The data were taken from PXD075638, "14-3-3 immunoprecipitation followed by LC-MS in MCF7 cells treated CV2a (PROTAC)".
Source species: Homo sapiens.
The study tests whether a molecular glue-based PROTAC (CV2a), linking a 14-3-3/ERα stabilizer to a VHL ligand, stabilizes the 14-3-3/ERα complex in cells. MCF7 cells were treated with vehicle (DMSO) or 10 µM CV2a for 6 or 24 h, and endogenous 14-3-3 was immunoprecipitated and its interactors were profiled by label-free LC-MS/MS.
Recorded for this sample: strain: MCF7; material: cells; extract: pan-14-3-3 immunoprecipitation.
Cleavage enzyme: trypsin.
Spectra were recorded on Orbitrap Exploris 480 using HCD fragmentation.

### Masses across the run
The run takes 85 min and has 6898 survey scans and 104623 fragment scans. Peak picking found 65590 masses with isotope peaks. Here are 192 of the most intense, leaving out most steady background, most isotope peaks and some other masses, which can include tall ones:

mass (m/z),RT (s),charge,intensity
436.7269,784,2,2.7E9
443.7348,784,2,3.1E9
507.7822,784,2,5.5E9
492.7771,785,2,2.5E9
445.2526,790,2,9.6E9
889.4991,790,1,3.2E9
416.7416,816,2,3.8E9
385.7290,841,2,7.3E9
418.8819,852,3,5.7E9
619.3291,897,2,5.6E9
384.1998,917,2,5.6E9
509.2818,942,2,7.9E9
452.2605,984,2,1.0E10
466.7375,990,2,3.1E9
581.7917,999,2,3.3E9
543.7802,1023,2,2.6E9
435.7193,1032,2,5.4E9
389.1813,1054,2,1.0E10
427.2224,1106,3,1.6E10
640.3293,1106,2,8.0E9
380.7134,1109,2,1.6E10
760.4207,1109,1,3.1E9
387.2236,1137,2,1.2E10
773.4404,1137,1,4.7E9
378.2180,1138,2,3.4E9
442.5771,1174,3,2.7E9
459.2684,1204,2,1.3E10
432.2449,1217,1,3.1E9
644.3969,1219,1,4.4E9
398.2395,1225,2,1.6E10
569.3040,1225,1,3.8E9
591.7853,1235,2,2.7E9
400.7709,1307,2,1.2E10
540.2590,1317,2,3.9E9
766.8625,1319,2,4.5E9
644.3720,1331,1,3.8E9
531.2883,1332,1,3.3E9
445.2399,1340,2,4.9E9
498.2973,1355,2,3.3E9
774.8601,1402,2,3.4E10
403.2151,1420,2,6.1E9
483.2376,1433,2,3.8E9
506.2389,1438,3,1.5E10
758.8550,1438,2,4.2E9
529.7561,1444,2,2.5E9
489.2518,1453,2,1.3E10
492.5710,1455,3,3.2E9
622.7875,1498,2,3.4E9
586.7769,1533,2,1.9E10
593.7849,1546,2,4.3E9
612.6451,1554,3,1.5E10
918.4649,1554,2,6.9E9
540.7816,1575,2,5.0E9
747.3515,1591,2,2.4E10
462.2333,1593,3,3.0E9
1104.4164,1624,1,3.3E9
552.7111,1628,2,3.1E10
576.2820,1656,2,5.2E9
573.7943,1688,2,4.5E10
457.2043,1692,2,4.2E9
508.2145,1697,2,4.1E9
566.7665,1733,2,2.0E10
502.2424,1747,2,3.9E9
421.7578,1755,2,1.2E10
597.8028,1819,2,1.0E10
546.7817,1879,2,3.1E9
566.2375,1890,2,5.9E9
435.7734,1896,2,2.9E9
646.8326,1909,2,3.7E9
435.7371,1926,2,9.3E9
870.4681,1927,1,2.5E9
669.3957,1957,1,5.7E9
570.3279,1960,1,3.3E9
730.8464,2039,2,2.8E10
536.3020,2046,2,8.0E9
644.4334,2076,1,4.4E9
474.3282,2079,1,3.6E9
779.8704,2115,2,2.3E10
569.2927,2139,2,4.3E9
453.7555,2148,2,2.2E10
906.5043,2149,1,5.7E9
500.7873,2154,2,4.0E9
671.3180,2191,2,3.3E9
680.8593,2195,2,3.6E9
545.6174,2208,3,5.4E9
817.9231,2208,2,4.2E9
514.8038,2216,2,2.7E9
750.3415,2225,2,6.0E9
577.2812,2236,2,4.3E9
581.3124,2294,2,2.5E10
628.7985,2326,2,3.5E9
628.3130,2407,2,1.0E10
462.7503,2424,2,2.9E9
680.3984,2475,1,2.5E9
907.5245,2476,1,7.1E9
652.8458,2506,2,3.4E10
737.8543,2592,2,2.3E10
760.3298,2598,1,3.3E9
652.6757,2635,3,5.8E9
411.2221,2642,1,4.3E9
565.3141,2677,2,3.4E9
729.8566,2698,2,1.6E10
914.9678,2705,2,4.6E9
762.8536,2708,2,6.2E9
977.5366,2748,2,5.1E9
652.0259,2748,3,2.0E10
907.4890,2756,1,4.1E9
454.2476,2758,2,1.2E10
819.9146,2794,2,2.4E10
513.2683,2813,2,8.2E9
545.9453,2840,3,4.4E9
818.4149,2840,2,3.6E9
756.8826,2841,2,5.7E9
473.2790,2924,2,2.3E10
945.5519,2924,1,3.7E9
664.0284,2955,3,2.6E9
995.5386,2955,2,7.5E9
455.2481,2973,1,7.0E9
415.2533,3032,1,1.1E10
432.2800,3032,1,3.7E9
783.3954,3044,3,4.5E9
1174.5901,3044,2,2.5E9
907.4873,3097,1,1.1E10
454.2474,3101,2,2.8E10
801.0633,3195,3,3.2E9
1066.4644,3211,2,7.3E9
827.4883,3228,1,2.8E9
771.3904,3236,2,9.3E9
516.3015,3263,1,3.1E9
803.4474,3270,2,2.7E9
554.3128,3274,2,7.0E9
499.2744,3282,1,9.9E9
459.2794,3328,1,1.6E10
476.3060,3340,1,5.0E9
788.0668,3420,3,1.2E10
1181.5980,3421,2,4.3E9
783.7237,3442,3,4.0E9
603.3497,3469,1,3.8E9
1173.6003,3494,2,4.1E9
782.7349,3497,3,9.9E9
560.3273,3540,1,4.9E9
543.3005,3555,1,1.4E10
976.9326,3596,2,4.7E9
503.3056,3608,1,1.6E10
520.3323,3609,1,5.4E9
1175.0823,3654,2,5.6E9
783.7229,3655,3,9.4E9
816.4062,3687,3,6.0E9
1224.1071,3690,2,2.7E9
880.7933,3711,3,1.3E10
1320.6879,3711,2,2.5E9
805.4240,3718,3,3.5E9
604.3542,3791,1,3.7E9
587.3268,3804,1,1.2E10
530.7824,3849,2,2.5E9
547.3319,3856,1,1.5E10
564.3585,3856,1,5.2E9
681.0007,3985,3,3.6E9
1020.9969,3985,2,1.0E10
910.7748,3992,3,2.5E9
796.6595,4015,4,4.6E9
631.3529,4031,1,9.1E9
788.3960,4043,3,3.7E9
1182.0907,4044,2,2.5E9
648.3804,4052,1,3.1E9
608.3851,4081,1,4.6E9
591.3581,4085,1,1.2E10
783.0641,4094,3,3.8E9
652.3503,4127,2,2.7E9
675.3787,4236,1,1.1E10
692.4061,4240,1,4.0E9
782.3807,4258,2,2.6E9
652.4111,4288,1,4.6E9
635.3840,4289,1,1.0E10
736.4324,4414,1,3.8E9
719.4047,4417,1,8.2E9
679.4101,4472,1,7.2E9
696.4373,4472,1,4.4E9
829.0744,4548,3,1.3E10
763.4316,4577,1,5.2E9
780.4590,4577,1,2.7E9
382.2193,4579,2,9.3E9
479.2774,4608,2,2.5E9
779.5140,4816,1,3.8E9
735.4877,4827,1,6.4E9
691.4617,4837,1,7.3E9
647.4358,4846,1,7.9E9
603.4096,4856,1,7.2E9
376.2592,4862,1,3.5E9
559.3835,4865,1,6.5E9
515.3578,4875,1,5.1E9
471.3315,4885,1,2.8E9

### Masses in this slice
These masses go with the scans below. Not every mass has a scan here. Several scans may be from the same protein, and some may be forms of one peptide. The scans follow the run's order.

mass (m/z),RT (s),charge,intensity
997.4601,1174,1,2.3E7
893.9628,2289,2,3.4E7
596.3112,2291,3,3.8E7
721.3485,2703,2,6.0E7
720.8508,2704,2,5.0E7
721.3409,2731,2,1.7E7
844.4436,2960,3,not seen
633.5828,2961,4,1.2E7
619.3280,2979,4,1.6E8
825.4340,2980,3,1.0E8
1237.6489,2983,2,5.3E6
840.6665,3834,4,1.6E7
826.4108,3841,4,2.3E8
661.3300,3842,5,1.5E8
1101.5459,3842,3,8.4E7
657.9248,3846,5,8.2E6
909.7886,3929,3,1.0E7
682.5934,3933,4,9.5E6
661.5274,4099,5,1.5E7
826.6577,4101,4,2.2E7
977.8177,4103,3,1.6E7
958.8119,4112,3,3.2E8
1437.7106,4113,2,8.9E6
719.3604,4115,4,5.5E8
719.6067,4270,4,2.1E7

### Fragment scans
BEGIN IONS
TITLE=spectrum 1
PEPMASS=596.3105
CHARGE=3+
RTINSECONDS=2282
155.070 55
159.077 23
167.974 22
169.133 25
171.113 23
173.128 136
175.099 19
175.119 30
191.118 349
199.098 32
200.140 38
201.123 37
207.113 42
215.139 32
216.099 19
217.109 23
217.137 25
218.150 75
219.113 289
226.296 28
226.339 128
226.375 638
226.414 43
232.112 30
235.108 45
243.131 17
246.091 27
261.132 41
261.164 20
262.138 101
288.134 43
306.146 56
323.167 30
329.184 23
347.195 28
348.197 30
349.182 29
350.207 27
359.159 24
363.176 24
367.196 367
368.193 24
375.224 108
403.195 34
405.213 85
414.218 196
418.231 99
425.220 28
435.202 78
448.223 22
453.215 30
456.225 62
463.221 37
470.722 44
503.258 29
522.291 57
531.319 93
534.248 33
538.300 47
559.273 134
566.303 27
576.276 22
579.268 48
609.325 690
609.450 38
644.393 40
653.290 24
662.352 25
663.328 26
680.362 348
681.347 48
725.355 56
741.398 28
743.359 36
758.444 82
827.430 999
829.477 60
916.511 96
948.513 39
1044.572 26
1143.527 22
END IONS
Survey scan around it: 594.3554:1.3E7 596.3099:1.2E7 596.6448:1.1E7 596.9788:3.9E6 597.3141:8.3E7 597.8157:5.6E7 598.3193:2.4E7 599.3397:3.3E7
Fragment ions: 218.150 y2+ +AK; 347.195 y3+ +E; 418.231 y4+ +A; 531.319 y5+ +L; 644.393 y6+ +L; 758.444 y7+ +N; 829.477 y8+ +A; 916.511 y9+ +S; 1044.572 y10+ +Q; 566.303 y11++ +S; 201.123 b2+ +SL; 559.273 b5+ +KDD; 743.359 b7+ +PS; 1143.527 b11+; 200.140 y2-H2O+; 329.184 y3-H2O+; 725.355 b7-H2O+; 363.176 b7-H2O++; 470.722 b9-H2O++; 173.128 a2+
Hits:
* SLKDDPSQSANLLAEAK - 99%
Source protein: Immunoglobulin G-binding protein A (spa, P38507, Staphylococcus aureus), a common contaminant

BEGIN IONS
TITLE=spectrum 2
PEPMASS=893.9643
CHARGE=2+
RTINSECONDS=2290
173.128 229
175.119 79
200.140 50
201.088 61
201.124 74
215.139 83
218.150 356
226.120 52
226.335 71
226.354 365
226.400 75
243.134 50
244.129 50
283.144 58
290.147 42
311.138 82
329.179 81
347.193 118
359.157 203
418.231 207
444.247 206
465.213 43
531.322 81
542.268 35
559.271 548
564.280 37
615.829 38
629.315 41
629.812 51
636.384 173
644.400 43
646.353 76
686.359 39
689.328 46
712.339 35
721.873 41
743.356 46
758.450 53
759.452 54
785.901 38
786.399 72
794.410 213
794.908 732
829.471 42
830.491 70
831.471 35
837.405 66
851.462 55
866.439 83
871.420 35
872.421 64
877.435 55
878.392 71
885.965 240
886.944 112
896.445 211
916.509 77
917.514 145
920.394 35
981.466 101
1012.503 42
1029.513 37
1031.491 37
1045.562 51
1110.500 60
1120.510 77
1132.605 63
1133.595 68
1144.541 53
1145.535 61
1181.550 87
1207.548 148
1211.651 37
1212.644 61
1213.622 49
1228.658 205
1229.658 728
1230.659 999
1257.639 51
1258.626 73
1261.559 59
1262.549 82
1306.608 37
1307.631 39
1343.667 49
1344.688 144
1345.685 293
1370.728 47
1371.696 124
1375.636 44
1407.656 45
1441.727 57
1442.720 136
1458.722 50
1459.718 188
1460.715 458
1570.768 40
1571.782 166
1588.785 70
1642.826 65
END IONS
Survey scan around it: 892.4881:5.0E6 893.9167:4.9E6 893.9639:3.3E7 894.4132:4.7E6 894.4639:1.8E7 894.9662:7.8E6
Same neutral mass as scan 1, at another charge and at about the same time. Recurring here: that scan's y2+, y3+, y4+, y5+, y6+, y7+, y8+ and y9+.
Fragment ions: 218.150 y2+ +AK; 347.193 y3+ +E; 418.231 y4+ +A; 531.322 y5+ +L; 644.400 y6+ +L; 758.450 y7+ +N; 829.471 y8+ +A; 916.509 y9+ +S; 1228.658 y12+ +PSQ; 1343.667 y13+ +D; 1458.722 y14+ +D; 201.124 b2+ +SL; 444.247 b4+ +KD; 559.271 b5+ +D; 743.356 b7+ +PS; 871.420 b8+ +Q; 200.140 y2-H2O+; 329.179 y3-H2O+; 1211.651 y12-NH3+; 173.128 a2+; 359.157 int. KDD
Hits:
* SLKDDPSQSANLLAEAK - 99%
Source protein: Immunoglobulin G-binding protein A (spa, P38507, Staphylococcus aureus), a common contaminant

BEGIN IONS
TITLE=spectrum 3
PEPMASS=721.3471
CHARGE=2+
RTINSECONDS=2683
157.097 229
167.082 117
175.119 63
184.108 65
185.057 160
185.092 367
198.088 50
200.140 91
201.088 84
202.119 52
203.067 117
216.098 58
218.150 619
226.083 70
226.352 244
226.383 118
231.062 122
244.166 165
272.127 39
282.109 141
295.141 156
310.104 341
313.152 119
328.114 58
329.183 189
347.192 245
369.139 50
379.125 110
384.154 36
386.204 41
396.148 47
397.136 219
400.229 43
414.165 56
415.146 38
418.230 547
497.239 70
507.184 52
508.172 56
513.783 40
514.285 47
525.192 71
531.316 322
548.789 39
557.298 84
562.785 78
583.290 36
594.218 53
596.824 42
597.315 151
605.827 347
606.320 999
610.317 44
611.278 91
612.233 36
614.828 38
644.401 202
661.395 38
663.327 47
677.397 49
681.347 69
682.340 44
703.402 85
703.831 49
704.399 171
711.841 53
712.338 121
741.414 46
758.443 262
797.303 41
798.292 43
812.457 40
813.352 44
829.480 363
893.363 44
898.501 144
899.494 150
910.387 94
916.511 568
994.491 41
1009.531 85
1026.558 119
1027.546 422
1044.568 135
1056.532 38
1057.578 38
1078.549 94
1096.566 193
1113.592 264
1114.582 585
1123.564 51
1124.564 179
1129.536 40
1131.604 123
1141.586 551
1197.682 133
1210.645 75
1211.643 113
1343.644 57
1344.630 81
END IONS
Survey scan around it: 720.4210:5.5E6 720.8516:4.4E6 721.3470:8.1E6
Relative to scan 1, the neutral mass is about 345.23 Da lighter. Shared peaks include scan 1's y2+, y3+, y4+, y5+, y6+, y7+, y8+ and y9+. Moved by the same mass: that scan's b11+ to 798.292 (b8+ here).
Fragment ions: 218.150 y2+ +AK; 347.192 y3+ +E; 418.230 y4+ +A; 531.316 y5+ +L; 644.401 y6+ +L; 758.443 y7+ +N; 829.480 y8+ +A; 916.511 y9+ +S; 1027.546 y10+ +Q[Ammonia-loss]; 1114.582 y11+ +S; 606.320 y12++ +P; 231.062 b2+ +DD; 328.114 b3+ +P; 415.146 b4+ +S; 798.292 b8+; 200.140 y2-H2O+; 329.183 y3-H2O+; 514.285 y5-NH3+; 741.414 y7-NH3+; 812.457 y8-NH3+; 898.501 y9-H2O+; 899.494 y9-NH3+; 1009.531 y10-H2O+; 1096.566 y11-H2O+; 548.789 y11-H2O++; 597.315 y12-H2O++; 310.104 b3-H2O+; 397.136 b4-H2O+; 508.172 b5-H2O+; 893.363 b9-H2O+; 203.067 a2+; 712.338 prec-H2O++; 157.097 int. PS-CO; 167.082 int. PS-H2O; 185.092 int. PS; 201.088 int. AE; 272.127 int. AEA; 384.154 int. Q[Ammonia-loss]SAN; 386.204 int. SANL
Hits:
* DDPSQ[Ammonia-loss]SANLLAEAK - 75%
Source protein: Immunoglobulin G-binding protein A (spa, P38507, Staphylococcus aureus), a common contaminant, if the peptide is right

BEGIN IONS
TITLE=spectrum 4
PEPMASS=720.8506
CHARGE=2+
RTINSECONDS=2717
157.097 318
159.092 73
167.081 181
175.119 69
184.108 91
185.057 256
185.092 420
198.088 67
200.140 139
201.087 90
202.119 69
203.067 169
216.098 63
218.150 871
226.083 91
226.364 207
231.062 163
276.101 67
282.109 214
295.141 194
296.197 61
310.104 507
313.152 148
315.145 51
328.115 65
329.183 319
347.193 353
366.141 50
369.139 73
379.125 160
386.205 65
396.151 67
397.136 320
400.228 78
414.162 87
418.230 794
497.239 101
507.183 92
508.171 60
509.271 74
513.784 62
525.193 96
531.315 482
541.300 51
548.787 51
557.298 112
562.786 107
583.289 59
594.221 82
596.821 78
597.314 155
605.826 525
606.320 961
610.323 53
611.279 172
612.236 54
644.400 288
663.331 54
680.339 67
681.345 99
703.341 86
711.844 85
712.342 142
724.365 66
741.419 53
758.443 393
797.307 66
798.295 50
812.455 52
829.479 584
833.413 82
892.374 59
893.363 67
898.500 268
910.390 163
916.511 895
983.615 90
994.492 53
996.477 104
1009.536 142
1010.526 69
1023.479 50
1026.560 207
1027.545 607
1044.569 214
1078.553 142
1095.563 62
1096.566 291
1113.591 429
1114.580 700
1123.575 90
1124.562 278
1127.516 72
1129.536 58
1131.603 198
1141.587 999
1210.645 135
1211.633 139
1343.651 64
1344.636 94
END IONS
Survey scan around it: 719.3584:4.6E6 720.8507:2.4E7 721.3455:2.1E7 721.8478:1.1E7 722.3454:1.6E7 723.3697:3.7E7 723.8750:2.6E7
Against scan 1, the neutral mass is about 346.22 Da lighter. The peaks in common include that scan's y3+, y4+, y5+, y6+, y7+, y8+, y9+ and y10+. Shifted by that mass: scan 1's b7+ to 397.136 (b4+ here), b11+ to 797.307 (b8+ here).
Fragment ions: 218.150 y2+ +AK; 347.193 y3+ +E; 418.230 y4+ +A; 531.315 y5+ +L; 644.400 y6+ +L; 758.443 y7+ +N; 829.479 y8+ +A; 916.511 y9+ +S; 1044.569 y10+ +Q; 1113.591 y11+ +S[Dehydrated]; 557.298 y11++; 1210.645 y12+ +P; 605.826 y12++; 231.062 b2+ +DD; 328.115 b3+ +P; 397.136 b4+ +S[Dehydrated]; 525.193 b5+ +Q; 797.307 b8+ +SAN; 910.390 b9+ +L; 1023.479 b10+ +L; 200.140 y2-H2O+; 329.183 y3-H2O+; 741.419 y7-NH3+; 812.455 y8-NH3+; 898.500 y9-H2O+; 1026.560 y10-H2O+; 1027.545 y10-NH3+; 513.784 y10-H2O++; 1096.566 y11-NH3+; 548.787 y11-NH3++; 596.821 y12-H2O++; 597.314 y12-NH3++; 310.104 b3-H2O+; 379.125 b4-H2O+; 507.183 b5-H2O+; 508.171 b5-NH3+; 594.221 b6-H2O+; 892.374 b9-H2O+; 893.363 b9-NH3+; 203.067 a2+; 369.139 a4+; 711.844 prec-H2O++; 712.342 prec-NH3++; 167.081 int. PS[Dehydrated]; 198.088 int. S[Dehydrated]Q; 201.087 int. AE; 216.098 int. QS; 282.109 int. DPS[Dehydrated]; 295.141 int. PS[Dehydrated]Q; 386.205 int. SANL
Hits:
* DDPS[Dehydrated]QSANLLAEAK - 90%
Source protein: Immunoglobulin G-binding protein A (spa, P38507, Staphylococcus aureus), a common contaminant

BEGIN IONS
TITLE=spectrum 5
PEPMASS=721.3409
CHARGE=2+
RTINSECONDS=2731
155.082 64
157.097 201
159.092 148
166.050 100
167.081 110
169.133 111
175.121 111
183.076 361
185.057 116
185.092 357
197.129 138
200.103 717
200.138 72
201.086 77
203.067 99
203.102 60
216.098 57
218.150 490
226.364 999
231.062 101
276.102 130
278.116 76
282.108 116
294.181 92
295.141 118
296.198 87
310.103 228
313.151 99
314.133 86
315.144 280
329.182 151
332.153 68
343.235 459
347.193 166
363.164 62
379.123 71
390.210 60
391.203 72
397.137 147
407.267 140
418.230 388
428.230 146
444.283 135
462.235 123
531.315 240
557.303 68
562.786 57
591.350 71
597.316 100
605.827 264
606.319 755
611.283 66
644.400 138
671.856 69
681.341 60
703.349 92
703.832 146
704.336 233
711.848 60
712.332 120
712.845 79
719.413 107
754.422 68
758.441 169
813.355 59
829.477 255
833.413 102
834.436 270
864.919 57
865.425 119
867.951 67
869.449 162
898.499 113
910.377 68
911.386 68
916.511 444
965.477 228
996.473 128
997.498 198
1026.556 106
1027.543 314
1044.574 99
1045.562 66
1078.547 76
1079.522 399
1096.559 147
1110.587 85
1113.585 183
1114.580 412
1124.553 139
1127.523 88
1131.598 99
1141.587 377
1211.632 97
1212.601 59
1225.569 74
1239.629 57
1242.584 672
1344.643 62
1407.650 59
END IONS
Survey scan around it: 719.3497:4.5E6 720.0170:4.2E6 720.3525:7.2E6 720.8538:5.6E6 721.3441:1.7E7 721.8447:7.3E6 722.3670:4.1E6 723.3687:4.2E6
Fragment ions: no ion series assigned
Hits: unassigned

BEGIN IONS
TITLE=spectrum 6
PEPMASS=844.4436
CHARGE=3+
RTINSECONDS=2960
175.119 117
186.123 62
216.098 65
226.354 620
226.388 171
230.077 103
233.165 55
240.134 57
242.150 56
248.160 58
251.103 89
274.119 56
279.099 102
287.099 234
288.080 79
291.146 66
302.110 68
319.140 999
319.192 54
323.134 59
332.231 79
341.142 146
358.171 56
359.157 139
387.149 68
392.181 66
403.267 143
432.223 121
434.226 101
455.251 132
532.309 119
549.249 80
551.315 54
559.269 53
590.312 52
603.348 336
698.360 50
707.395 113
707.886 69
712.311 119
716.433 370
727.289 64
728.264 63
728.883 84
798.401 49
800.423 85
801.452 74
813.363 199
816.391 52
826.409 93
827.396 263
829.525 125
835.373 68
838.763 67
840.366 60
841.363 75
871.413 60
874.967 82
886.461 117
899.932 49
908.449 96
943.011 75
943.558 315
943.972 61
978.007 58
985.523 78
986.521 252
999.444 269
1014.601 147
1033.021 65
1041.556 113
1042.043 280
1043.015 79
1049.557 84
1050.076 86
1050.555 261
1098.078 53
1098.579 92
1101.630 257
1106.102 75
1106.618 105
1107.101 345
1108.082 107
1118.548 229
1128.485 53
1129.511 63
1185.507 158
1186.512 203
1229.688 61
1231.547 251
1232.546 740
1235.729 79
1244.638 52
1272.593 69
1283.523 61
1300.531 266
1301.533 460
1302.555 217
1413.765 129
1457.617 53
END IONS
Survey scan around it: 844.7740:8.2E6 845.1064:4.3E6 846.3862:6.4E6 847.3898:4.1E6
Fragment ions: 332.231 y2+ +K[Carbamidomethyl]K; 403.267 y3+ +A; 532.309 y4+ +E; 603.348 y5+ +A; 716.433 y6+ +L; 829.525 y7+ +L; 943.558 y8+ +N; 1014.601 y9+ +A; 1101.630 y10+ +S; 551.315 y10++; 1229.688 y11+ +Q; 1413.765 y13+ +PS; 707.395 y13++; 886.461 y16++ +KDD; 943.011 y17++ +L; 986.521 y18++ +S; 1050.555 y19++ +Q; 1107.101 y20++ +I; 319.140 b3+ +NGF; 432.223 b4+ +I; 1118.548 b10+; 908.449 b17++; 978.007 y18-NH3++; 1041.556 y19-H2O++; 1042.043 y19-NH3++; 1098.078 y20-H2O++; 1098.579 y20-NH3++; 302.110 b3-NH3+; 985.523 b9-H2O+; 899.932 b17-NH3++; 291.146 a3+; 838.763 prec-NH3+++; 216.098 int. QS; 242.150 int. IQ; 359.157 int. KDD
Hits:
* NGFIQSLKDDPSQSANLLAEAK[Carbamidomethyl]K - 60%
* NGFIQSLKDDPSQSANLLAEAKK[Carbamidomethyl] - 15%
Too few site-determining ions to place the modification firmly.
Source protein: Immunoglobulin G-binding protein A (spa, P38507, Staphylococcus aureus), a common contaminant, if the peptide is right

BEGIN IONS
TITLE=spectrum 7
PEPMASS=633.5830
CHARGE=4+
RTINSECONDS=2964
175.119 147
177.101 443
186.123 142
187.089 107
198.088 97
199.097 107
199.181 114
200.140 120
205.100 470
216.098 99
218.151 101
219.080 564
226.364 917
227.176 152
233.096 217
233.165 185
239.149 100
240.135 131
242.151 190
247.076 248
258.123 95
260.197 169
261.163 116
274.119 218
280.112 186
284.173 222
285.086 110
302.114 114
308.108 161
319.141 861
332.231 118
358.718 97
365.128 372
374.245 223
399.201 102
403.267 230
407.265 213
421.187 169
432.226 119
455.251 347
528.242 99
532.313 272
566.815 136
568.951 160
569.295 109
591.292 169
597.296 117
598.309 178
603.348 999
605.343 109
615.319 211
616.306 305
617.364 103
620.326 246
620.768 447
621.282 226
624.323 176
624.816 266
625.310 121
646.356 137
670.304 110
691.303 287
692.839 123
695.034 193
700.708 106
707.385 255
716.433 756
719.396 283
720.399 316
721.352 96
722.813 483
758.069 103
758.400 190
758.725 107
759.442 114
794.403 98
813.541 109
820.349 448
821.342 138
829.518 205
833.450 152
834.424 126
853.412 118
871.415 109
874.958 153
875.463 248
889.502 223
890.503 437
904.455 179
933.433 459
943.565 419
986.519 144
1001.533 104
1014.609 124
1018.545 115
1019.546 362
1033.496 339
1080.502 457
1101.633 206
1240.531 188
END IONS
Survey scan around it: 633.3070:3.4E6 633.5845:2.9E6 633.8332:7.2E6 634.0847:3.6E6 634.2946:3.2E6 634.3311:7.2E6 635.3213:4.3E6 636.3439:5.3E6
Fragment ions: 332.231 y2+ +K[Carbamidomethyl]K; 403.267 y3+ +A; 532.313 y4+ +E; 603.348 y5+ +A; 716.433 y6+ +L; 358.718 y6++; 829.518 y7+ +L; 943.565 y8+ +N; 1014.609 y9+ +A; 1101.633 y10+ +S; 707.385 y13++ +PSQ; 986.519 y18++; 700.708 y19+++ +Q; 319.141 b3+ +NGF; 432.226 b4+ +I; 302.114 b3-NH3+
Hits:
* NGFIQSLKDDPSQSANLLAEAK[Carbamidomethyl]K - 65%
* NGFIQSLKDDPSQSANLLAEAKK[Carbamidomethyl] - 10%
Too few site-determining ions to place the modification firmly.
Source protein: Immunoglobulin G-binding protein A (spa, P38507, Staphylococcus aureus), a common contaminant, if the peptide is right

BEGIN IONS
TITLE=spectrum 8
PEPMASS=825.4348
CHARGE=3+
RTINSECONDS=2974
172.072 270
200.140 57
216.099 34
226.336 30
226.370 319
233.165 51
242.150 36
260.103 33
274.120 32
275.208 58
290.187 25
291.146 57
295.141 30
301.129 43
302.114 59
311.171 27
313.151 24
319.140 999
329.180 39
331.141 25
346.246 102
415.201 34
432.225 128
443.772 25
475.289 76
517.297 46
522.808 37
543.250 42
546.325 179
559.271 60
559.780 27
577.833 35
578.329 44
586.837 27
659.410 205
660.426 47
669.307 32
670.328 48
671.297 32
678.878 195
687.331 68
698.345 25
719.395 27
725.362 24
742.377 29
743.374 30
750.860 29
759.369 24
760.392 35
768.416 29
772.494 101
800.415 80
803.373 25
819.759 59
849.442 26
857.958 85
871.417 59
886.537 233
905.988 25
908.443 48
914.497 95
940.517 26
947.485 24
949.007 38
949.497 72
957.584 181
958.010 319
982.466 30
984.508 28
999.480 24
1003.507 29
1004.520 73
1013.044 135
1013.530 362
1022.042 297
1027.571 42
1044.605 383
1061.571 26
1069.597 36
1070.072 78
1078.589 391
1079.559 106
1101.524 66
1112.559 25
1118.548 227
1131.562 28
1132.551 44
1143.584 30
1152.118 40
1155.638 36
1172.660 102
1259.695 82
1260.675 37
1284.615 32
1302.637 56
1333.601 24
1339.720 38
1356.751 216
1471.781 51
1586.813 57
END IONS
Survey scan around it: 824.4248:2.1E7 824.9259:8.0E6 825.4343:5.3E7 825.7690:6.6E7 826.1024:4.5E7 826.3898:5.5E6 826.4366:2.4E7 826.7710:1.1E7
Fragment ions: 275.208 y2+ +KK; 346.246 y3+ +A; 475.289 y4+ +E; 546.325 y5+ +A; 659.410 y6+ +L; 772.494 y7+ +L; 886.537 y8+ +N; 443.772 y8++; 957.584 y9+ +A; 1044.605 y10+ +S; 522.808 y10++; 1172.660 y11+ +Q; 586.837 y11++; 1259.695 y12+ +S; 1356.751 y13+ +P; 678.878 y13++; 1471.781 y14+ +D; 1586.813 y15+ +D; 857.958 y16++ +K; 914.497 y17++ +L; 958.010 y18++ +S; 1022.042 y19++ +Q; 1078.589 y20++ +I; 719.395 y20+++; 1152.118 y21++ +F; 768.416 y21+++; 172.072 b2+ +NG; 319.140 b3+ +F; 432.225 b4+ +I; 760.392 b7+ +QSL; 1118.548 b10+ +KDD; 559.780 b10++; 1302.637 b12+ +PS; 759.369 b14++ +QS; 908.443 b17++ +ANL; 1027.571 y10-NH3+; 1155.638 y11-NH3+; 577.833 y11-H2O++; 578.329 y11-NH3++; 1339.720 y13-NH3+; 849.442 y16-NH3++; 905.988 y17-NH3++; 949.007 y18-H2O++; 949.497 y18-NH3++; 1013.044 y19-H2O++; 1013.530 y19-NH3++; 1070.072 y20-NH3++; 301.129 b3-H2O+; 302.114 b3-NH3+; 415.201 b4-NH3+; 743.374 b7-NH3+; 1101.524 b10-NH3+; 1284.615 b12-H2O+; 750.860 b14-NH3++; 291.146 a3+; 819.759 prec-NH3+++; 200.140 int. AK; 216.099 int. QS; 242.150 int. IQ; 295.141 int. PSQ-H2O; 311.171 int. IQS-H2O; 313.151 int. PSQ; 329.180 int. IQS
Hits:
* NGFIQSLKDDPSQSANLLAEAKK - 99%
Source protein: Immunoglobulin G-binding protein A (spa, P38507, Staphylococcus aureus), a common contaminant

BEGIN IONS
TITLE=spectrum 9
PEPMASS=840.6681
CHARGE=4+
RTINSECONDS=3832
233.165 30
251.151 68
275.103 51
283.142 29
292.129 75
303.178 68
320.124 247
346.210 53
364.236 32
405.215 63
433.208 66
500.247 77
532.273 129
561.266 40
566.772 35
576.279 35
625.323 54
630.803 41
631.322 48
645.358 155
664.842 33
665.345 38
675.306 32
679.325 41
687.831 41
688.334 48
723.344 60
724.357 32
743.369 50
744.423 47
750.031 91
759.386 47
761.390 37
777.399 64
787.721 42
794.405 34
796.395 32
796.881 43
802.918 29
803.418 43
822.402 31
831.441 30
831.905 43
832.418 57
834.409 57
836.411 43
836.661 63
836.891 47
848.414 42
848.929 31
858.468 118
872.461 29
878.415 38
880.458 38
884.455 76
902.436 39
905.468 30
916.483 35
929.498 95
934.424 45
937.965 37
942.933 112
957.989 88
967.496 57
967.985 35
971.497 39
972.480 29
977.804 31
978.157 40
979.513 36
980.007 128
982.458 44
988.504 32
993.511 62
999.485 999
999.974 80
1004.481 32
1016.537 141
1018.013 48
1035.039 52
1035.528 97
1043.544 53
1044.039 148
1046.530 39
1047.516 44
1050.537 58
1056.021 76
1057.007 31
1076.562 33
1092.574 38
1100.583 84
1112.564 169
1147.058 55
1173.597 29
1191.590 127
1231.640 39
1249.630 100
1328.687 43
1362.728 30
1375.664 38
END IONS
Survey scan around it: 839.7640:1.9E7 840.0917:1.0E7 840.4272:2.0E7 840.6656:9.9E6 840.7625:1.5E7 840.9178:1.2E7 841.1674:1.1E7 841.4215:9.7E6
Fragment ions: 303.178 y2+ +QR; 561.266 y4+ +EE; 675.306 y5+ +N; 902.436 y7+ +NL; 999.485 y8+ +P; 500.247 y8++; 1112.564 y9+ +L; 1249.630 y10+ +H; 625.323 y10++; 1362.728 y11+ +L; 802.918 y13++ +EI; 884.455 y14++ +Y; 957.989 y15++ +F; 993.511 y16++ +A; 1050.537 y17++ +N; 743.369 y18+++ +Q; 576.279 b5+; 1004.481 b8+ +NK[Carbamidomethyl]E; 566.772 b9++ +Q; 630.803 b10++ +Q; 687.831 b11++ +N; 723.344 b12++ +A; 796.881 b13++ +F; 878.415 b14++ +Y; 942.933 b15++ +E; 1056.021 b17++ +IL; 750.031 b18+++ +H; 787.721 b19+++ +L; 982.458 y8-NH3+; 794.405 y13-NH3++; 934.424 b15-NH3++; 836.411 prec-NH3++++; 251.151 int. LH; 364.236 int. ILH; 688.334 b11++ M+1; 803.418 y13++ M+1; 836.661 prec-NH3++++ M+1
Hits:
* ADNKFNK[Carbamidomethyl]EQQNAFYEILHLPNLNEEQR - 45%
* ADNKFNKE[Carbamidomethyl]QQNAFYEILHLPNLNEEQR - 15%
* ADNK[Carbamidomethyl]FNKEQQNAFYEILHLPNLNEEQR - 5%
Too few site-determining ions to place the modification firmly.
Source protein: Immunoglobulin G-binding protein A (spa, P38507, Staphylococcus aureus), a common contaminant, if the peptide is right

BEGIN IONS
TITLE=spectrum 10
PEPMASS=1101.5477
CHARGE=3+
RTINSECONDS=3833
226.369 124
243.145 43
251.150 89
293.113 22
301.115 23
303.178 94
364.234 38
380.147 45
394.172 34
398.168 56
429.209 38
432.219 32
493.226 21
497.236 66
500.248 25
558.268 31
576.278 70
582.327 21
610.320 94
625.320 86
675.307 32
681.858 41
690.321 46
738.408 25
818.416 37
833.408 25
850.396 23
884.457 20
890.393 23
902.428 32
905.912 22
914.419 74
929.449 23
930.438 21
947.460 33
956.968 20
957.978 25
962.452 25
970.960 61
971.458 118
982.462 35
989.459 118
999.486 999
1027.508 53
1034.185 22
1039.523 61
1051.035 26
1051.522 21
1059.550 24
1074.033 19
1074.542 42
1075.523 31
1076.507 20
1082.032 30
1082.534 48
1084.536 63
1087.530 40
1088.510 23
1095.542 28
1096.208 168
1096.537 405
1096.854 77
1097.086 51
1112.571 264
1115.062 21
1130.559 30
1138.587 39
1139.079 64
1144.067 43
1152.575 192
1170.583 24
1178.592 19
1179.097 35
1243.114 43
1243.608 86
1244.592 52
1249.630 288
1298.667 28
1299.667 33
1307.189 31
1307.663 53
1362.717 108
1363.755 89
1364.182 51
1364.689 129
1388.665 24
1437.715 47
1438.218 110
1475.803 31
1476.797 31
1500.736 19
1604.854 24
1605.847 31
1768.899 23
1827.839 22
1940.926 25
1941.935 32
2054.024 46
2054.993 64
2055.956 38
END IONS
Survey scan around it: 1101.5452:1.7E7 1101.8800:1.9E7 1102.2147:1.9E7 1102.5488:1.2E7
Fragment ions: 303.178 y2+ +QR; 432.219 y3+ +E; 675.307 y5+ +NE; 902.428 y7+ +NL; 999.486 y8+ +P; 500.248 y8++; 1112.571 y9+ +L; 1249.630 y10+ +H; 625.320 y10++; 1362.717 y11+ +L; 681.858 y11++; 1475.803 y12+ +I; 738.408 y12++; 1604.854 y13+ +E; 884.457 y14++ +Y; 1178.592 y19++; 1243.114 y20++ +E; 1364.182 y22++ +NK; 1437.715 y23++ +F; 1039.523 y25+++ +NK; 301.115 b3+ +ADN; 429.209 b4+ +K; 576.278 b5+ +F; 690.321 b6+ +N; 818.416 b7+ +K; 947.460 b8+ +E; 1075.523 b9+ +Q; 1388.665 b12+ +QNA; 1827.839 b15+ +FYE; 914.419 b15++; 1940.926 b16+ +I; 970.960 b16++; 2054.024 b17+ +L; 1027.508 b17++; 1152.575 b19++ +HL; 1500.736 b25++; 982.462 y8-NH3+; 558.268 b5-H2O+; 929.449 b8-H2O+; 930.438 b8-NH3+; 905.912 b15-NH3++; 962.452 b16-NH3++; 1087.530 b18-NH3++; 1144.067 b19-NH3++; 1095.542 prec-H2O+++; 243.145 int. NK; 251.150 int. LH; 293.113 int. YE; 364.234 int. ILH; 971.458 b16++ M+1; 1179.097 y19++ M+1; 1243.608 y20++ M+1; 1364.689 y22++ M+1; 1438.218 y23++ M+1; 1476.797 y12+ M+1; 1605.847 y13+ M+1; 1941.935 b16+ M+1
Hits:
* ADNKFNKEQQNAFYEILHLPNLNEEQR - 99%
Source protein: Immunoglobulin G-binding protein A (spa, P38507, Staphylococcus aureus), a common contaminant

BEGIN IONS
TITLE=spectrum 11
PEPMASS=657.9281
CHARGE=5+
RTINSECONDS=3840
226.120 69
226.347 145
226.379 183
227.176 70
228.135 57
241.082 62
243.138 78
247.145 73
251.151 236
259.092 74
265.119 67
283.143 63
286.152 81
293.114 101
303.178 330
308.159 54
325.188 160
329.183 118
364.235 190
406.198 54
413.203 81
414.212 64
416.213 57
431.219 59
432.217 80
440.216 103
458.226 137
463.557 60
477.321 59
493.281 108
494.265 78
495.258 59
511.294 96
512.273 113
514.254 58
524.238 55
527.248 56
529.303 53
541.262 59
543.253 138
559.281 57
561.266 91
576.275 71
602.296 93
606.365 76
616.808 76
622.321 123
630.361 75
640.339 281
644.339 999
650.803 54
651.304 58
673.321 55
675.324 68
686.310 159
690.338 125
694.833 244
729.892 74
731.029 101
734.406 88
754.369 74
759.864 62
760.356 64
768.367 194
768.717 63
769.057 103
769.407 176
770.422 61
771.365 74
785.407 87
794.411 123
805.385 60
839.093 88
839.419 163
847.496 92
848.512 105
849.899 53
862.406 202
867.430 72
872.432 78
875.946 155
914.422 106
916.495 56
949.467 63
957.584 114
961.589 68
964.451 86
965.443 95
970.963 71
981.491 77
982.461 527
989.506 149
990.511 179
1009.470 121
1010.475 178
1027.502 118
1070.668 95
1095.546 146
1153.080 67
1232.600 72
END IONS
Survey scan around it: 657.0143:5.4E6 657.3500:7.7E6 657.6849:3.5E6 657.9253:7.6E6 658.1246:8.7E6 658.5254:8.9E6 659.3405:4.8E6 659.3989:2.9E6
Relative to scan 10, this peptide measures about 17.02 Da lighter. The peaks in common include that scan's b5+, b15++, b16++, b17++, y2+ and y3+. Shifted by that mass, divided by the ion's charge: that scan's y8+ to 982.461, y9+ to 1095.546, y10+ to 1232.600, y10++ to 616.808, y12++ to 729.892.
Fragment ions: 303.178 y2+ +QR; 432.217 y3+ +E; 561.266 y4+ +E; 771.365 y6+ +LN[Ammonia-loss]; 982.461 y8+ +PN; 1095.546 y9+ +L; 1232.600 y10+ +H; 616.808 y10++; 729.892 y12++ +IL; 794.411 y13++ +E; 875.946 y14++ +Y; 949.467 y15++ +F; 576.275 b5+; 602.296 b10++; 694.833 b12++ +NA; 463.557 b12+++; 768.367 b13++ +F; 849.899 b14++ +Y; 914.422 b15++ +E; 970.963 b16++ +I; 1027.502 b17++ +L; 731.029 b18+++ +H; 768.717 b19+++ +L; 839.093 b21+++ +PN; 286.152 y2-NH3+; 414.212 y3-H2O+; 543.253 y4-H2O+; 964.451 y8-H2O+; 965.443 y8-NH3+; 785.407 y13-H2O++; 867.430 y14-NH3++; 650.803 b11-NH3++; 686.310 b12-NH3++; 759.864 b13-NH3++; 325.188 int. LPN; 364.235 int. ILH; 406.198 int. YEI; 477.321 int. ILHL; 493.281 int. EILH; 651.304 b11-NH3++ M+1; 769.057 b19+++ M+1
Hits:
* ADNKFNKEQQNAFYEILHLPNLN[Ammonia-loss]EEQR - 55%
* ADNKFNKEQQNAFYEILHLPN[Ammonia-loss]LNEEQR - 15%
Too few site-determining ions to place the modification firmly.
Source protein: Immunoglobulin G-binding protein A (spa, P38507, Staphylococcus aureus), a common contaminant, if the peptide is right

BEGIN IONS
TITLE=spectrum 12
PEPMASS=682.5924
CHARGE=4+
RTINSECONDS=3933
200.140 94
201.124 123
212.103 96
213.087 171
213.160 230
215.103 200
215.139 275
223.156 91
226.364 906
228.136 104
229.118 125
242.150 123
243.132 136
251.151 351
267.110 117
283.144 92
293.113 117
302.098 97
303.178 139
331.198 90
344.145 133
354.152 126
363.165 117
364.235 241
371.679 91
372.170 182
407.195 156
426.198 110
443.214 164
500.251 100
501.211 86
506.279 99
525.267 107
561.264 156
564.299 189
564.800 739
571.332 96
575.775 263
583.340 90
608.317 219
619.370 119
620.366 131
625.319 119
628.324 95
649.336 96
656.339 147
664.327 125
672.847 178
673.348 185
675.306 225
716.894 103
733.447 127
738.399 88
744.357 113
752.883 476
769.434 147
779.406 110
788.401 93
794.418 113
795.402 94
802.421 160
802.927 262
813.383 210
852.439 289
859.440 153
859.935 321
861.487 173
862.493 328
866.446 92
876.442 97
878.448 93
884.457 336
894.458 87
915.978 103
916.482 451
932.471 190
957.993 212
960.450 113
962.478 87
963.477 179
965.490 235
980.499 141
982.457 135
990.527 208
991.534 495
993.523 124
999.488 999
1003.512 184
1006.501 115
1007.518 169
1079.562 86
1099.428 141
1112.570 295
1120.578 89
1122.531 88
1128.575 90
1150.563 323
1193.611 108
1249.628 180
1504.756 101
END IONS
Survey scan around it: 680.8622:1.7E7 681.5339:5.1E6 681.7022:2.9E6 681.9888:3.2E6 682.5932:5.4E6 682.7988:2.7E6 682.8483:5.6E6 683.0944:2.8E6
Compared with scan 10, this peptide measures about 575.28 Da lighter. Shared peaks include that scan's y2+, y5+, y8+, y9+, y10+, y10++, y12++ and y14++. Shifted by that mass: scan 10's b9+ to 500.251 (b4+ here), b12+ to 813.383 (b7+ here).
Fragment ions: 303.178 y2+ +QR; 561.264 y4+ +EE; 675.306 y5+ +N; 788.401 y6+ +L; 999.488 y8+ +PN; 1112.570 y9+ +L; 1249.628 y10+ +H; 625.319 y10++; 738.399 y12++ +IL; 802.927 y13++ +E; 884.457 y14++ +Y; 957.993 y15++ +F; 993.523 y16++ +A; 500.251 b4+; 371.679 b6++ +QN; 813.383 b7+ +A; 407.195 b7++; 960.450 b8+ +F; 443.214 y7-NH3++; 982.457 y8-NH3+; 672.847 y11-H2O++; 673.348 y11-NH3++; 794.418 y13-NH3++; 363.165 b6-NH3++; 364.235 int. ILH
Hits:
* NKEQQNAFYEILHLPNLNEEQR - 99%
Source protein: Immunoglobulin G-binding protein A (spa, P38507, Staphylococcus aureus), a common contaminant

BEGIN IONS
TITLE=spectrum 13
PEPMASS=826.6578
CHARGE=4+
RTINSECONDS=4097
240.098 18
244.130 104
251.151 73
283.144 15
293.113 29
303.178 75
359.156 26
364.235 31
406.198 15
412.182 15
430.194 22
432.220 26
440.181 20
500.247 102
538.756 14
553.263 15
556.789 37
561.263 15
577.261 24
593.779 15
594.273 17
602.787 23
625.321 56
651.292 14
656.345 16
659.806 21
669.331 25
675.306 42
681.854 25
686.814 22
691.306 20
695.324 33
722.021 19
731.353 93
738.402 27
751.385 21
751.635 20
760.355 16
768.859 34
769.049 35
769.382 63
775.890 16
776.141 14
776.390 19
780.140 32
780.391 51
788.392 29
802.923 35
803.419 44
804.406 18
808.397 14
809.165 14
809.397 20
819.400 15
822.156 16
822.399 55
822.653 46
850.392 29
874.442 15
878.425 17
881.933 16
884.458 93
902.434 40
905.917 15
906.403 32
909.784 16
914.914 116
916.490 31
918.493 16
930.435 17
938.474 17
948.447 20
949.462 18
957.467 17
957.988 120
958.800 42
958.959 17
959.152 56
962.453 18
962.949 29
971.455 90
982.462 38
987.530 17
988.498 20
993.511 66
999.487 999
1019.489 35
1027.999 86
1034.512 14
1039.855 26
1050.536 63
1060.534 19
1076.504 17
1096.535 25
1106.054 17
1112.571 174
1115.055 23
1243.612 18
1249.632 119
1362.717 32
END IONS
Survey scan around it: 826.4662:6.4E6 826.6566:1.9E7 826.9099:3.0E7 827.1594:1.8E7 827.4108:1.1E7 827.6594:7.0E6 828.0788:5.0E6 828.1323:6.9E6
Compared with scan 10, the neutral mass is about 0.98 Da heavier. Recurring here: that scan's y8++, y9+, y10+, y10++, y11+, y11++, y12++ and y14++. Shifted by that mass: scan 10's b4+ to 430.194, b5+ to 577.261, b6+ to 691.306, b7+ to 819.400, b8+ to 948.447.
Fragment ions: 303.178 y2+ +QR; 432.220 y3+ +E; 561.263 y4+ +E; 675.306 y5+ +N; 788.392 y6+ +L; 902.434 y7+ +N; 999.487 y8+ +P; 500.247 y8++; 1112.571 y9+ +L; 556.789 y9++; 1249.632 y10+ +H; 625.321 y10++; 1362.717 y11+ +L; 681.854 y11++; 738.402 y12++ +I; 802.923 y13++ +E; 884.458 y14++ +Y; 957.988 y15++ +F; 993.511 y16++ +A; 1050.536 y17++ +N; 909.784 y22+++; 751.385 y24++++ +KF; 1039.855 y25+++ +N[Deamidated]; 780.140 y25++++; 430.194 b4+; 577.261 b5+ +F; 691.306 b6+ +N; 819.400 b7+ +K; 948.447 b8+ +E; 1076.504 b9+ +Q; 538.756 b9++; 602.787 b10++ +Q; 659.806 b11++ +N; 695.324 b12++ +A; 768.859 b13++ +F; 850.392 b14++ +Y; 914.914 b15++ +E; 971.455 b16++ +I; 1027.999 b17++ +L; 1096.535 b18++ +H; 731.353 b18+++; 769.049 b19+++ +L; 982.462 y8-NH3+; 1106.054 y18-NH3++; 412.182 b4-H2O+; 930.435 b8-H2O+; 593.779 b10-H2O++; 594.273 b10-NH3++; 651.292 b11-NH3++; 686.814 b12-NH3++; 906.403 b15-NH3++; 962.453 b16-H2O++; 962.949 b16-NH3++; 1019.489 b17-NH3++; 822.156 prec-H2O++++; 822.399 prec-NH3++++; 244.130 int. N[Deamidated]K; 251.151 int. LH; 293.113 int. YE; 359.156 int. DN[Deamidated]K; 364.235 int. ILH; 406.198 int. YEI; 440.181 int. FYE; 553.263 int. FYEI; 751.635 y24++++ M+1; 769.382 b19+++ M+1; 780.391 y25++++ M+1; 803.419 y13++ M+1; 822.653 prec-NH3++++ M+1
Hits:
* ADN[Deamidated]KFNKEQQNAFYEILHLPNLNEEQR - 95%
Source protein: Immunoglobulin G-binding protein A (spa, P38507, Staphylococcus aureus), a common contaminant

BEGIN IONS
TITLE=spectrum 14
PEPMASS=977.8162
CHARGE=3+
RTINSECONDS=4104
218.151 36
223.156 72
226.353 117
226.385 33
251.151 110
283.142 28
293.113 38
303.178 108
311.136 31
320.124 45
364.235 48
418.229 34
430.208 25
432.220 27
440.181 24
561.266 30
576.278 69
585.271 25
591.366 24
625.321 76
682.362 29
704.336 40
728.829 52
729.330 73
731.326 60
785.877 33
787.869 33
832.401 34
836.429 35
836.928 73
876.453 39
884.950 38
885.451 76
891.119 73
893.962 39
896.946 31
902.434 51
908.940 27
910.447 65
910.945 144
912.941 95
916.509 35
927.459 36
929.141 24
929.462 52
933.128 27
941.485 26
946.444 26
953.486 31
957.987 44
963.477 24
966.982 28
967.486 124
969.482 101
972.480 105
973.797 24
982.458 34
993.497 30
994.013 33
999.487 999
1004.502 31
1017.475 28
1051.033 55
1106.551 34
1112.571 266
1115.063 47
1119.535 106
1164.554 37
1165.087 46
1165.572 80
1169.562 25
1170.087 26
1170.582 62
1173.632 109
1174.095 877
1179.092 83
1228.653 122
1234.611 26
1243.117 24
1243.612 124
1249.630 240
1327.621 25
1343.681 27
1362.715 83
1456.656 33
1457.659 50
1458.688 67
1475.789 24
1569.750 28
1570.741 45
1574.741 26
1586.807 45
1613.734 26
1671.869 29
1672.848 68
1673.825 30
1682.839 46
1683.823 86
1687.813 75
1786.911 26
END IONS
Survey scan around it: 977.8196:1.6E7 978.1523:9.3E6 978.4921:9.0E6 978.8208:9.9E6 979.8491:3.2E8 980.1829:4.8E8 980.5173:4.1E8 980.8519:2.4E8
Relative to scan 12, the neutral mass is about 204.09 Da heavier. The peaks in common include scan 12's y2+, y4+, y8+, y9+, y10+, y10++ and y15++. Shifted by that mass: scan 12's b4+ to 704.336 (b5+ here), b7+ to 1017.475 (b8+ here), b8+ to 1164.554 (b9+ here).
Fragment ions: 303.178 y2+ +QR; 432.220 y3+ +E; 561.266 y4+ +E; 902.434 y7+ +NLN; 999.487 y8+ +P; 1112.571 y9+ +L; 1249.630 y10+ +H; 625.321 y10++; 1362.715 y11+ +L; 1475.789 y12+ +I; 957.987 y15++ +FYE; 993.497 y16++ +A; 1243.117 y20++; 576.278 b4+; 704.336 b5+ +Q; 832.401 b6+ +Q; 946.444 b7+ +N; 1017.475 b8+ +A; 1164.554 b9+ +F; 1327.621 b10+ +Y; 1456.656 b11+ +E; 728.829 b11++; 1569.750 b12+ +I; 1682.839 b13+ +L; 910.447 b14++ +H; 966.982 b15++ +L; 982.458 y8-NH3+; 1586.807 y13-H2O+; 1169.562 y19-H2O++; 1170.087 y19-NH3++; 1234.611 y20-NH3++; 430.208 b3-NH3+; 364.235 int. ILH; 440.181 int. FYE; 729.330 b11++ M+1; 1170.582 y19-NH3++ M+1; 1457.659 b11+ M+1; 1570.741 b12+ M+1
Hits:
* FNK[Carbamidomethyl]EQQNAFYEILHLPNLNEEQR - 50%
* [Carbamidomethyl]-FNKEQQNAFYEILHLPNLNEEQR - 20%
Too few site-determining ions to place the modification firmly.
Source protein: Immunoglobulin G-binding protein A (spa, P38507, Staphylococcus aureus), a common contaminant, if the peptide is right

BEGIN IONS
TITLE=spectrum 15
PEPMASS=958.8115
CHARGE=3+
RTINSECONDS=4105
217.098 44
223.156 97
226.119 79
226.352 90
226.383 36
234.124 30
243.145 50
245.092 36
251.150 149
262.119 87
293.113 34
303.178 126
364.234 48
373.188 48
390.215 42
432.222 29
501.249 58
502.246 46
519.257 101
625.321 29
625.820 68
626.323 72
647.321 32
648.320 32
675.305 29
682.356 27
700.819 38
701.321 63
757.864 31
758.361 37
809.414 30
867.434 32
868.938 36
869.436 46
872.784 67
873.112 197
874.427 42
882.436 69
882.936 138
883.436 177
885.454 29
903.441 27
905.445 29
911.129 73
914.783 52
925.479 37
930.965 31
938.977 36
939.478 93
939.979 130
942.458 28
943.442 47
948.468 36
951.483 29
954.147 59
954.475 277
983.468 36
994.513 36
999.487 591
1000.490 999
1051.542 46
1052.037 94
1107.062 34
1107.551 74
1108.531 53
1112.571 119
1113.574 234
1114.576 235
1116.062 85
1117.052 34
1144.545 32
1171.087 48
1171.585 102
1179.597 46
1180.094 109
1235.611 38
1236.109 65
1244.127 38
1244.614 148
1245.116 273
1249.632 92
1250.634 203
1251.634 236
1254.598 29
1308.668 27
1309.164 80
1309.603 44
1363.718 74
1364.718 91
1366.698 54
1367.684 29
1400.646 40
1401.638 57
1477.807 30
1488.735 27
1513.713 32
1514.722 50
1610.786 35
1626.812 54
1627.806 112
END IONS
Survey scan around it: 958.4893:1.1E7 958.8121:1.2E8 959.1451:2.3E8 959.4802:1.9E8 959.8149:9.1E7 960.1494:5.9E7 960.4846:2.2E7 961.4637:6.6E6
Relative to scan 12, this peptide measures about 147.07 Da heavier. The peaks in common include scan 12's y2+, y5+, y8+, y9+, y10+ and y10++. Shifted by that mass: scan 12's b4+ to 647.321 (b5+ here).
Fragment ions: 303.178 y2+ +QR; 432.222 y3+ +E; 675.305 y5+ +NE; 999.487 y8+ +PNL; 1112.571 y9+ +L; 1249.632 y10+ +H; 625.321 y10++; 262.119 b2+ +FN; 390.215 b3+ +K; 519.257 b4+ +E; 647.321 b5+ +Q; 245.092 b2-NH3+; 373.188 b3-NH3+; 501.249 b4-H2O+; 234.124 a2+; 364.234 int. ILH
Hits:
* FNKEQQNAFYEILHLPNLNEEQR - 90%
Source protein: Immunoglobulin G-binding protein A (spa, P38507, Staphylococcus aureus), a common contaminant

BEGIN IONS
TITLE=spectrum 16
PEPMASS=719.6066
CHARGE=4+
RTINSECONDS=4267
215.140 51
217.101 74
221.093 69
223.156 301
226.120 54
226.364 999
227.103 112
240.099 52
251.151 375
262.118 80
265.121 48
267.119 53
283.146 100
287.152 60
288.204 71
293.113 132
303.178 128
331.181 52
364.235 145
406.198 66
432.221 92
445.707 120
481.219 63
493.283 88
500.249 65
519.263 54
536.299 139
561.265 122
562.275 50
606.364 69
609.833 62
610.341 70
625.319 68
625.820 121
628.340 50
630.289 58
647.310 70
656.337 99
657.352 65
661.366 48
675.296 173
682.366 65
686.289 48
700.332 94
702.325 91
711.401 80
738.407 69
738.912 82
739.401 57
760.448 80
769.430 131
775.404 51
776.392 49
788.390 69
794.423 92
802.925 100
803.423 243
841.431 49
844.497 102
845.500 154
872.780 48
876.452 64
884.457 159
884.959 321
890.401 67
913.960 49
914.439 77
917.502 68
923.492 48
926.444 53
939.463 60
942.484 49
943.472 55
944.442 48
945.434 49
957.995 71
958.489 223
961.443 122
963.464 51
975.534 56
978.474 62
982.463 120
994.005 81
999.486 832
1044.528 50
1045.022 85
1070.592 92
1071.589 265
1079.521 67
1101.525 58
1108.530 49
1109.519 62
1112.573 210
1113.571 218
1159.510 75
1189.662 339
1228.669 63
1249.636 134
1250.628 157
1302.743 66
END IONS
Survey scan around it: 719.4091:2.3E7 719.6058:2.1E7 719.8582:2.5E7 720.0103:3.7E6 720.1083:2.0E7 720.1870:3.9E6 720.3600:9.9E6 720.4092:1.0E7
Relative to scan 15, the neutral mass is about 0.98 Da heavier. Shared peaks include that scan's b5+, y2+, y3+, y5+, y8+, y9+, y10+ and y10++.
Fragment ions: 303.178 y2+ +QR; 432.221 y3+ +E; 561.265 y4+ +E; 675.296 y5+ +N; 788.390 y6+ +L; 999.486 y8+ +PN; 500.249 y8++; 1112.573 y9+ +L; 1249.636 y10+ +H; 625.319 y10++; 738.407 y12++ +IL; 802.925 y13++ +E; 884.457 y14++ +Y; 957.995 y15++ +F; 262.118 b2+ +FN; 519.263 b4+ +KE; 647.310 b5+ +Q; 890.401 b7+ +QN[Deamidated]; 445.707 b7++; 961.443 b8+ +A; 481.219 b8++; 1044.528 b17++; 982.463 y8-NH3+; 794.423 y13-NH3++; 630.289 b5-NH3+; 978.474 b16-H2O++; 364.235 int. ILH; 406.198 int. YEI; 738.912 y12++ M+1; 884.959 y14++ M+1; 1045.022 b17++ M+1; 1113.571 y9+ M+1; 1250.628 y10+ M+1
Hits:
* FNKEQQN[Deamidated]AFYEILHLPNLNEEQR - 80%
* FNKEQQ[Deamidated]NAFYEILHLPNLNEEQR - 10%
Too few site-determining ions to place the modification firmly.
Source protein: Immunoglobulin G-binding protein A (spa, P38507, Staphylococcus aureus), a common contaminant

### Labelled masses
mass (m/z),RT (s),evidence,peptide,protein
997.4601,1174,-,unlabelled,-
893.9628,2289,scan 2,SLKDDPSQSANLLAEAK,"spa of Staphylococcus aureus, a contaminant"
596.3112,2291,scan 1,SLKDDPSQSANLLAEAK,"spa of Staphylococcus aureus, a contaminant"
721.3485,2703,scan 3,DDPSQ[Ammonia-loss]SANLLAEAK (uncertain),"spa of Staphylococcus aureus, a contaminant, if the peptide is right"
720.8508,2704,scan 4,DDPS[Dehydrated]QSANLLAEAK,"spa of Staphylococcus aureus, a contaminant"
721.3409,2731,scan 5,unlabelled,-
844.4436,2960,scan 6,NGFIQSLKDDPSQSANLLAEAK[Carbamidomethyl]K (uncertain),"spa of Staphylococcus aureus, a contaminant, if the peptide is right"
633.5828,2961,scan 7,NGFIQSLKDDPSQSANLLAEAK[Carbamidomethyl]K (uncertain),"spa of Staphylococcus aureus, a contaminant, if the peptide is right"
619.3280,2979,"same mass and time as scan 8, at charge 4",NGFIQSLKDDPSQSANLLAEAKK,"spa of Staphylococcus aureus, a contaminant"
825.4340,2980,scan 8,NGFIQSLKDDPSQSANLLAEAKK,"spa of Staphylococcus aureus, a contaminant"
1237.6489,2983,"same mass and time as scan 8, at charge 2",NGFIQSLKDDPSQSANLLAEAKK,"spa of Staphylococcus aureus, a contaminant"
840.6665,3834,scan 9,ADNKFNK[Carbamidomethyl]EQQNAFYEILHLPNLNEEQR (only a guess),"spa of Staphylococcus aureus, a contaminant, if the peptide is right"
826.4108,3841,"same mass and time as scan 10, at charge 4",ADNKFNKEQQNAFYEILHLPNLNEEQR,"spa of Staphylococcus aureus, a contaminant"
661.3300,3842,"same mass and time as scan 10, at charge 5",ADNKFNKEQQNAFYEILHLPNLNEEQR,"spa of Staphylococcus aureus, a contaminant"
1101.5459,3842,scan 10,ADNKFNKEQQNAFYEILHLPNLNEEQR,"spa of Staphylococcus aureus, a contaminant"
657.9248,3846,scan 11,ADNKFNKEQQNAFYEILHLPNLN[Ammonia-loss]EEQR (uncertain),"spa of Staphylococcus aureus, a contaminant, if the peptide is right"
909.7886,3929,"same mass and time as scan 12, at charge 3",NKEQQNAFYEILHLPNLNEEQR,"spa of Staphylococcus aureus, a contaminant"
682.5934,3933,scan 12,NKEQQNAFYEILHLPNLNEEQR,"spa of Staphylococcus aureus, a contaminant"
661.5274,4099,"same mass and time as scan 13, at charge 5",ADN[Deamidated]KFNKEQQNAFYEILHLPNLNEEQR,"spa of Staphylococcus aureus, a contaminant"
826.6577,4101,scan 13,ADN[Deamidated]KFNKEQQNAFYEILHLPNLNEEQR,"spa of Staphylococcus aureus, a contaminant"
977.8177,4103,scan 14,FNK[Carbamidomethyl]EQQNAFYEILHLPNLNEEQR (uncertain),"spa of Staphylococcus aureus, a contaminant, if the peptide is right"
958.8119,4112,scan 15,FNKEQQNAFYEILHLPNLNEEQR,"spa of Staphylococcus aureus, a contaminant"
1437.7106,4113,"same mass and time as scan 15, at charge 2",FNKEQQNAFYEILHLPNLNEEQR,"spa of Staphylococcus aureus, a contaminant"
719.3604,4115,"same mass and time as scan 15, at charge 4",FNKEQQNAFYEILHLPNLNEEQR,"spa of Staphylococcus aureus, a contaminant"
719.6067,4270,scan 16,FNKEQQN[Deamidated]AFYEILHLPNLNEEQR (site uncertain),"spa of Staphylococcus aureus, a contaminant"

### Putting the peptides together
- Scans 1, 2, 4, 8, 10, 12, 13, 15 and 16: 6 peptides of Immunoglobulin G-binding protein A (spa, P38507, Staphylococcus aureus), a common contaminant. These scans cover residues 181-203 and 212-238 of its 508 residues. Scans 3, 6, 7, 9, 11 and 14 may belong here too.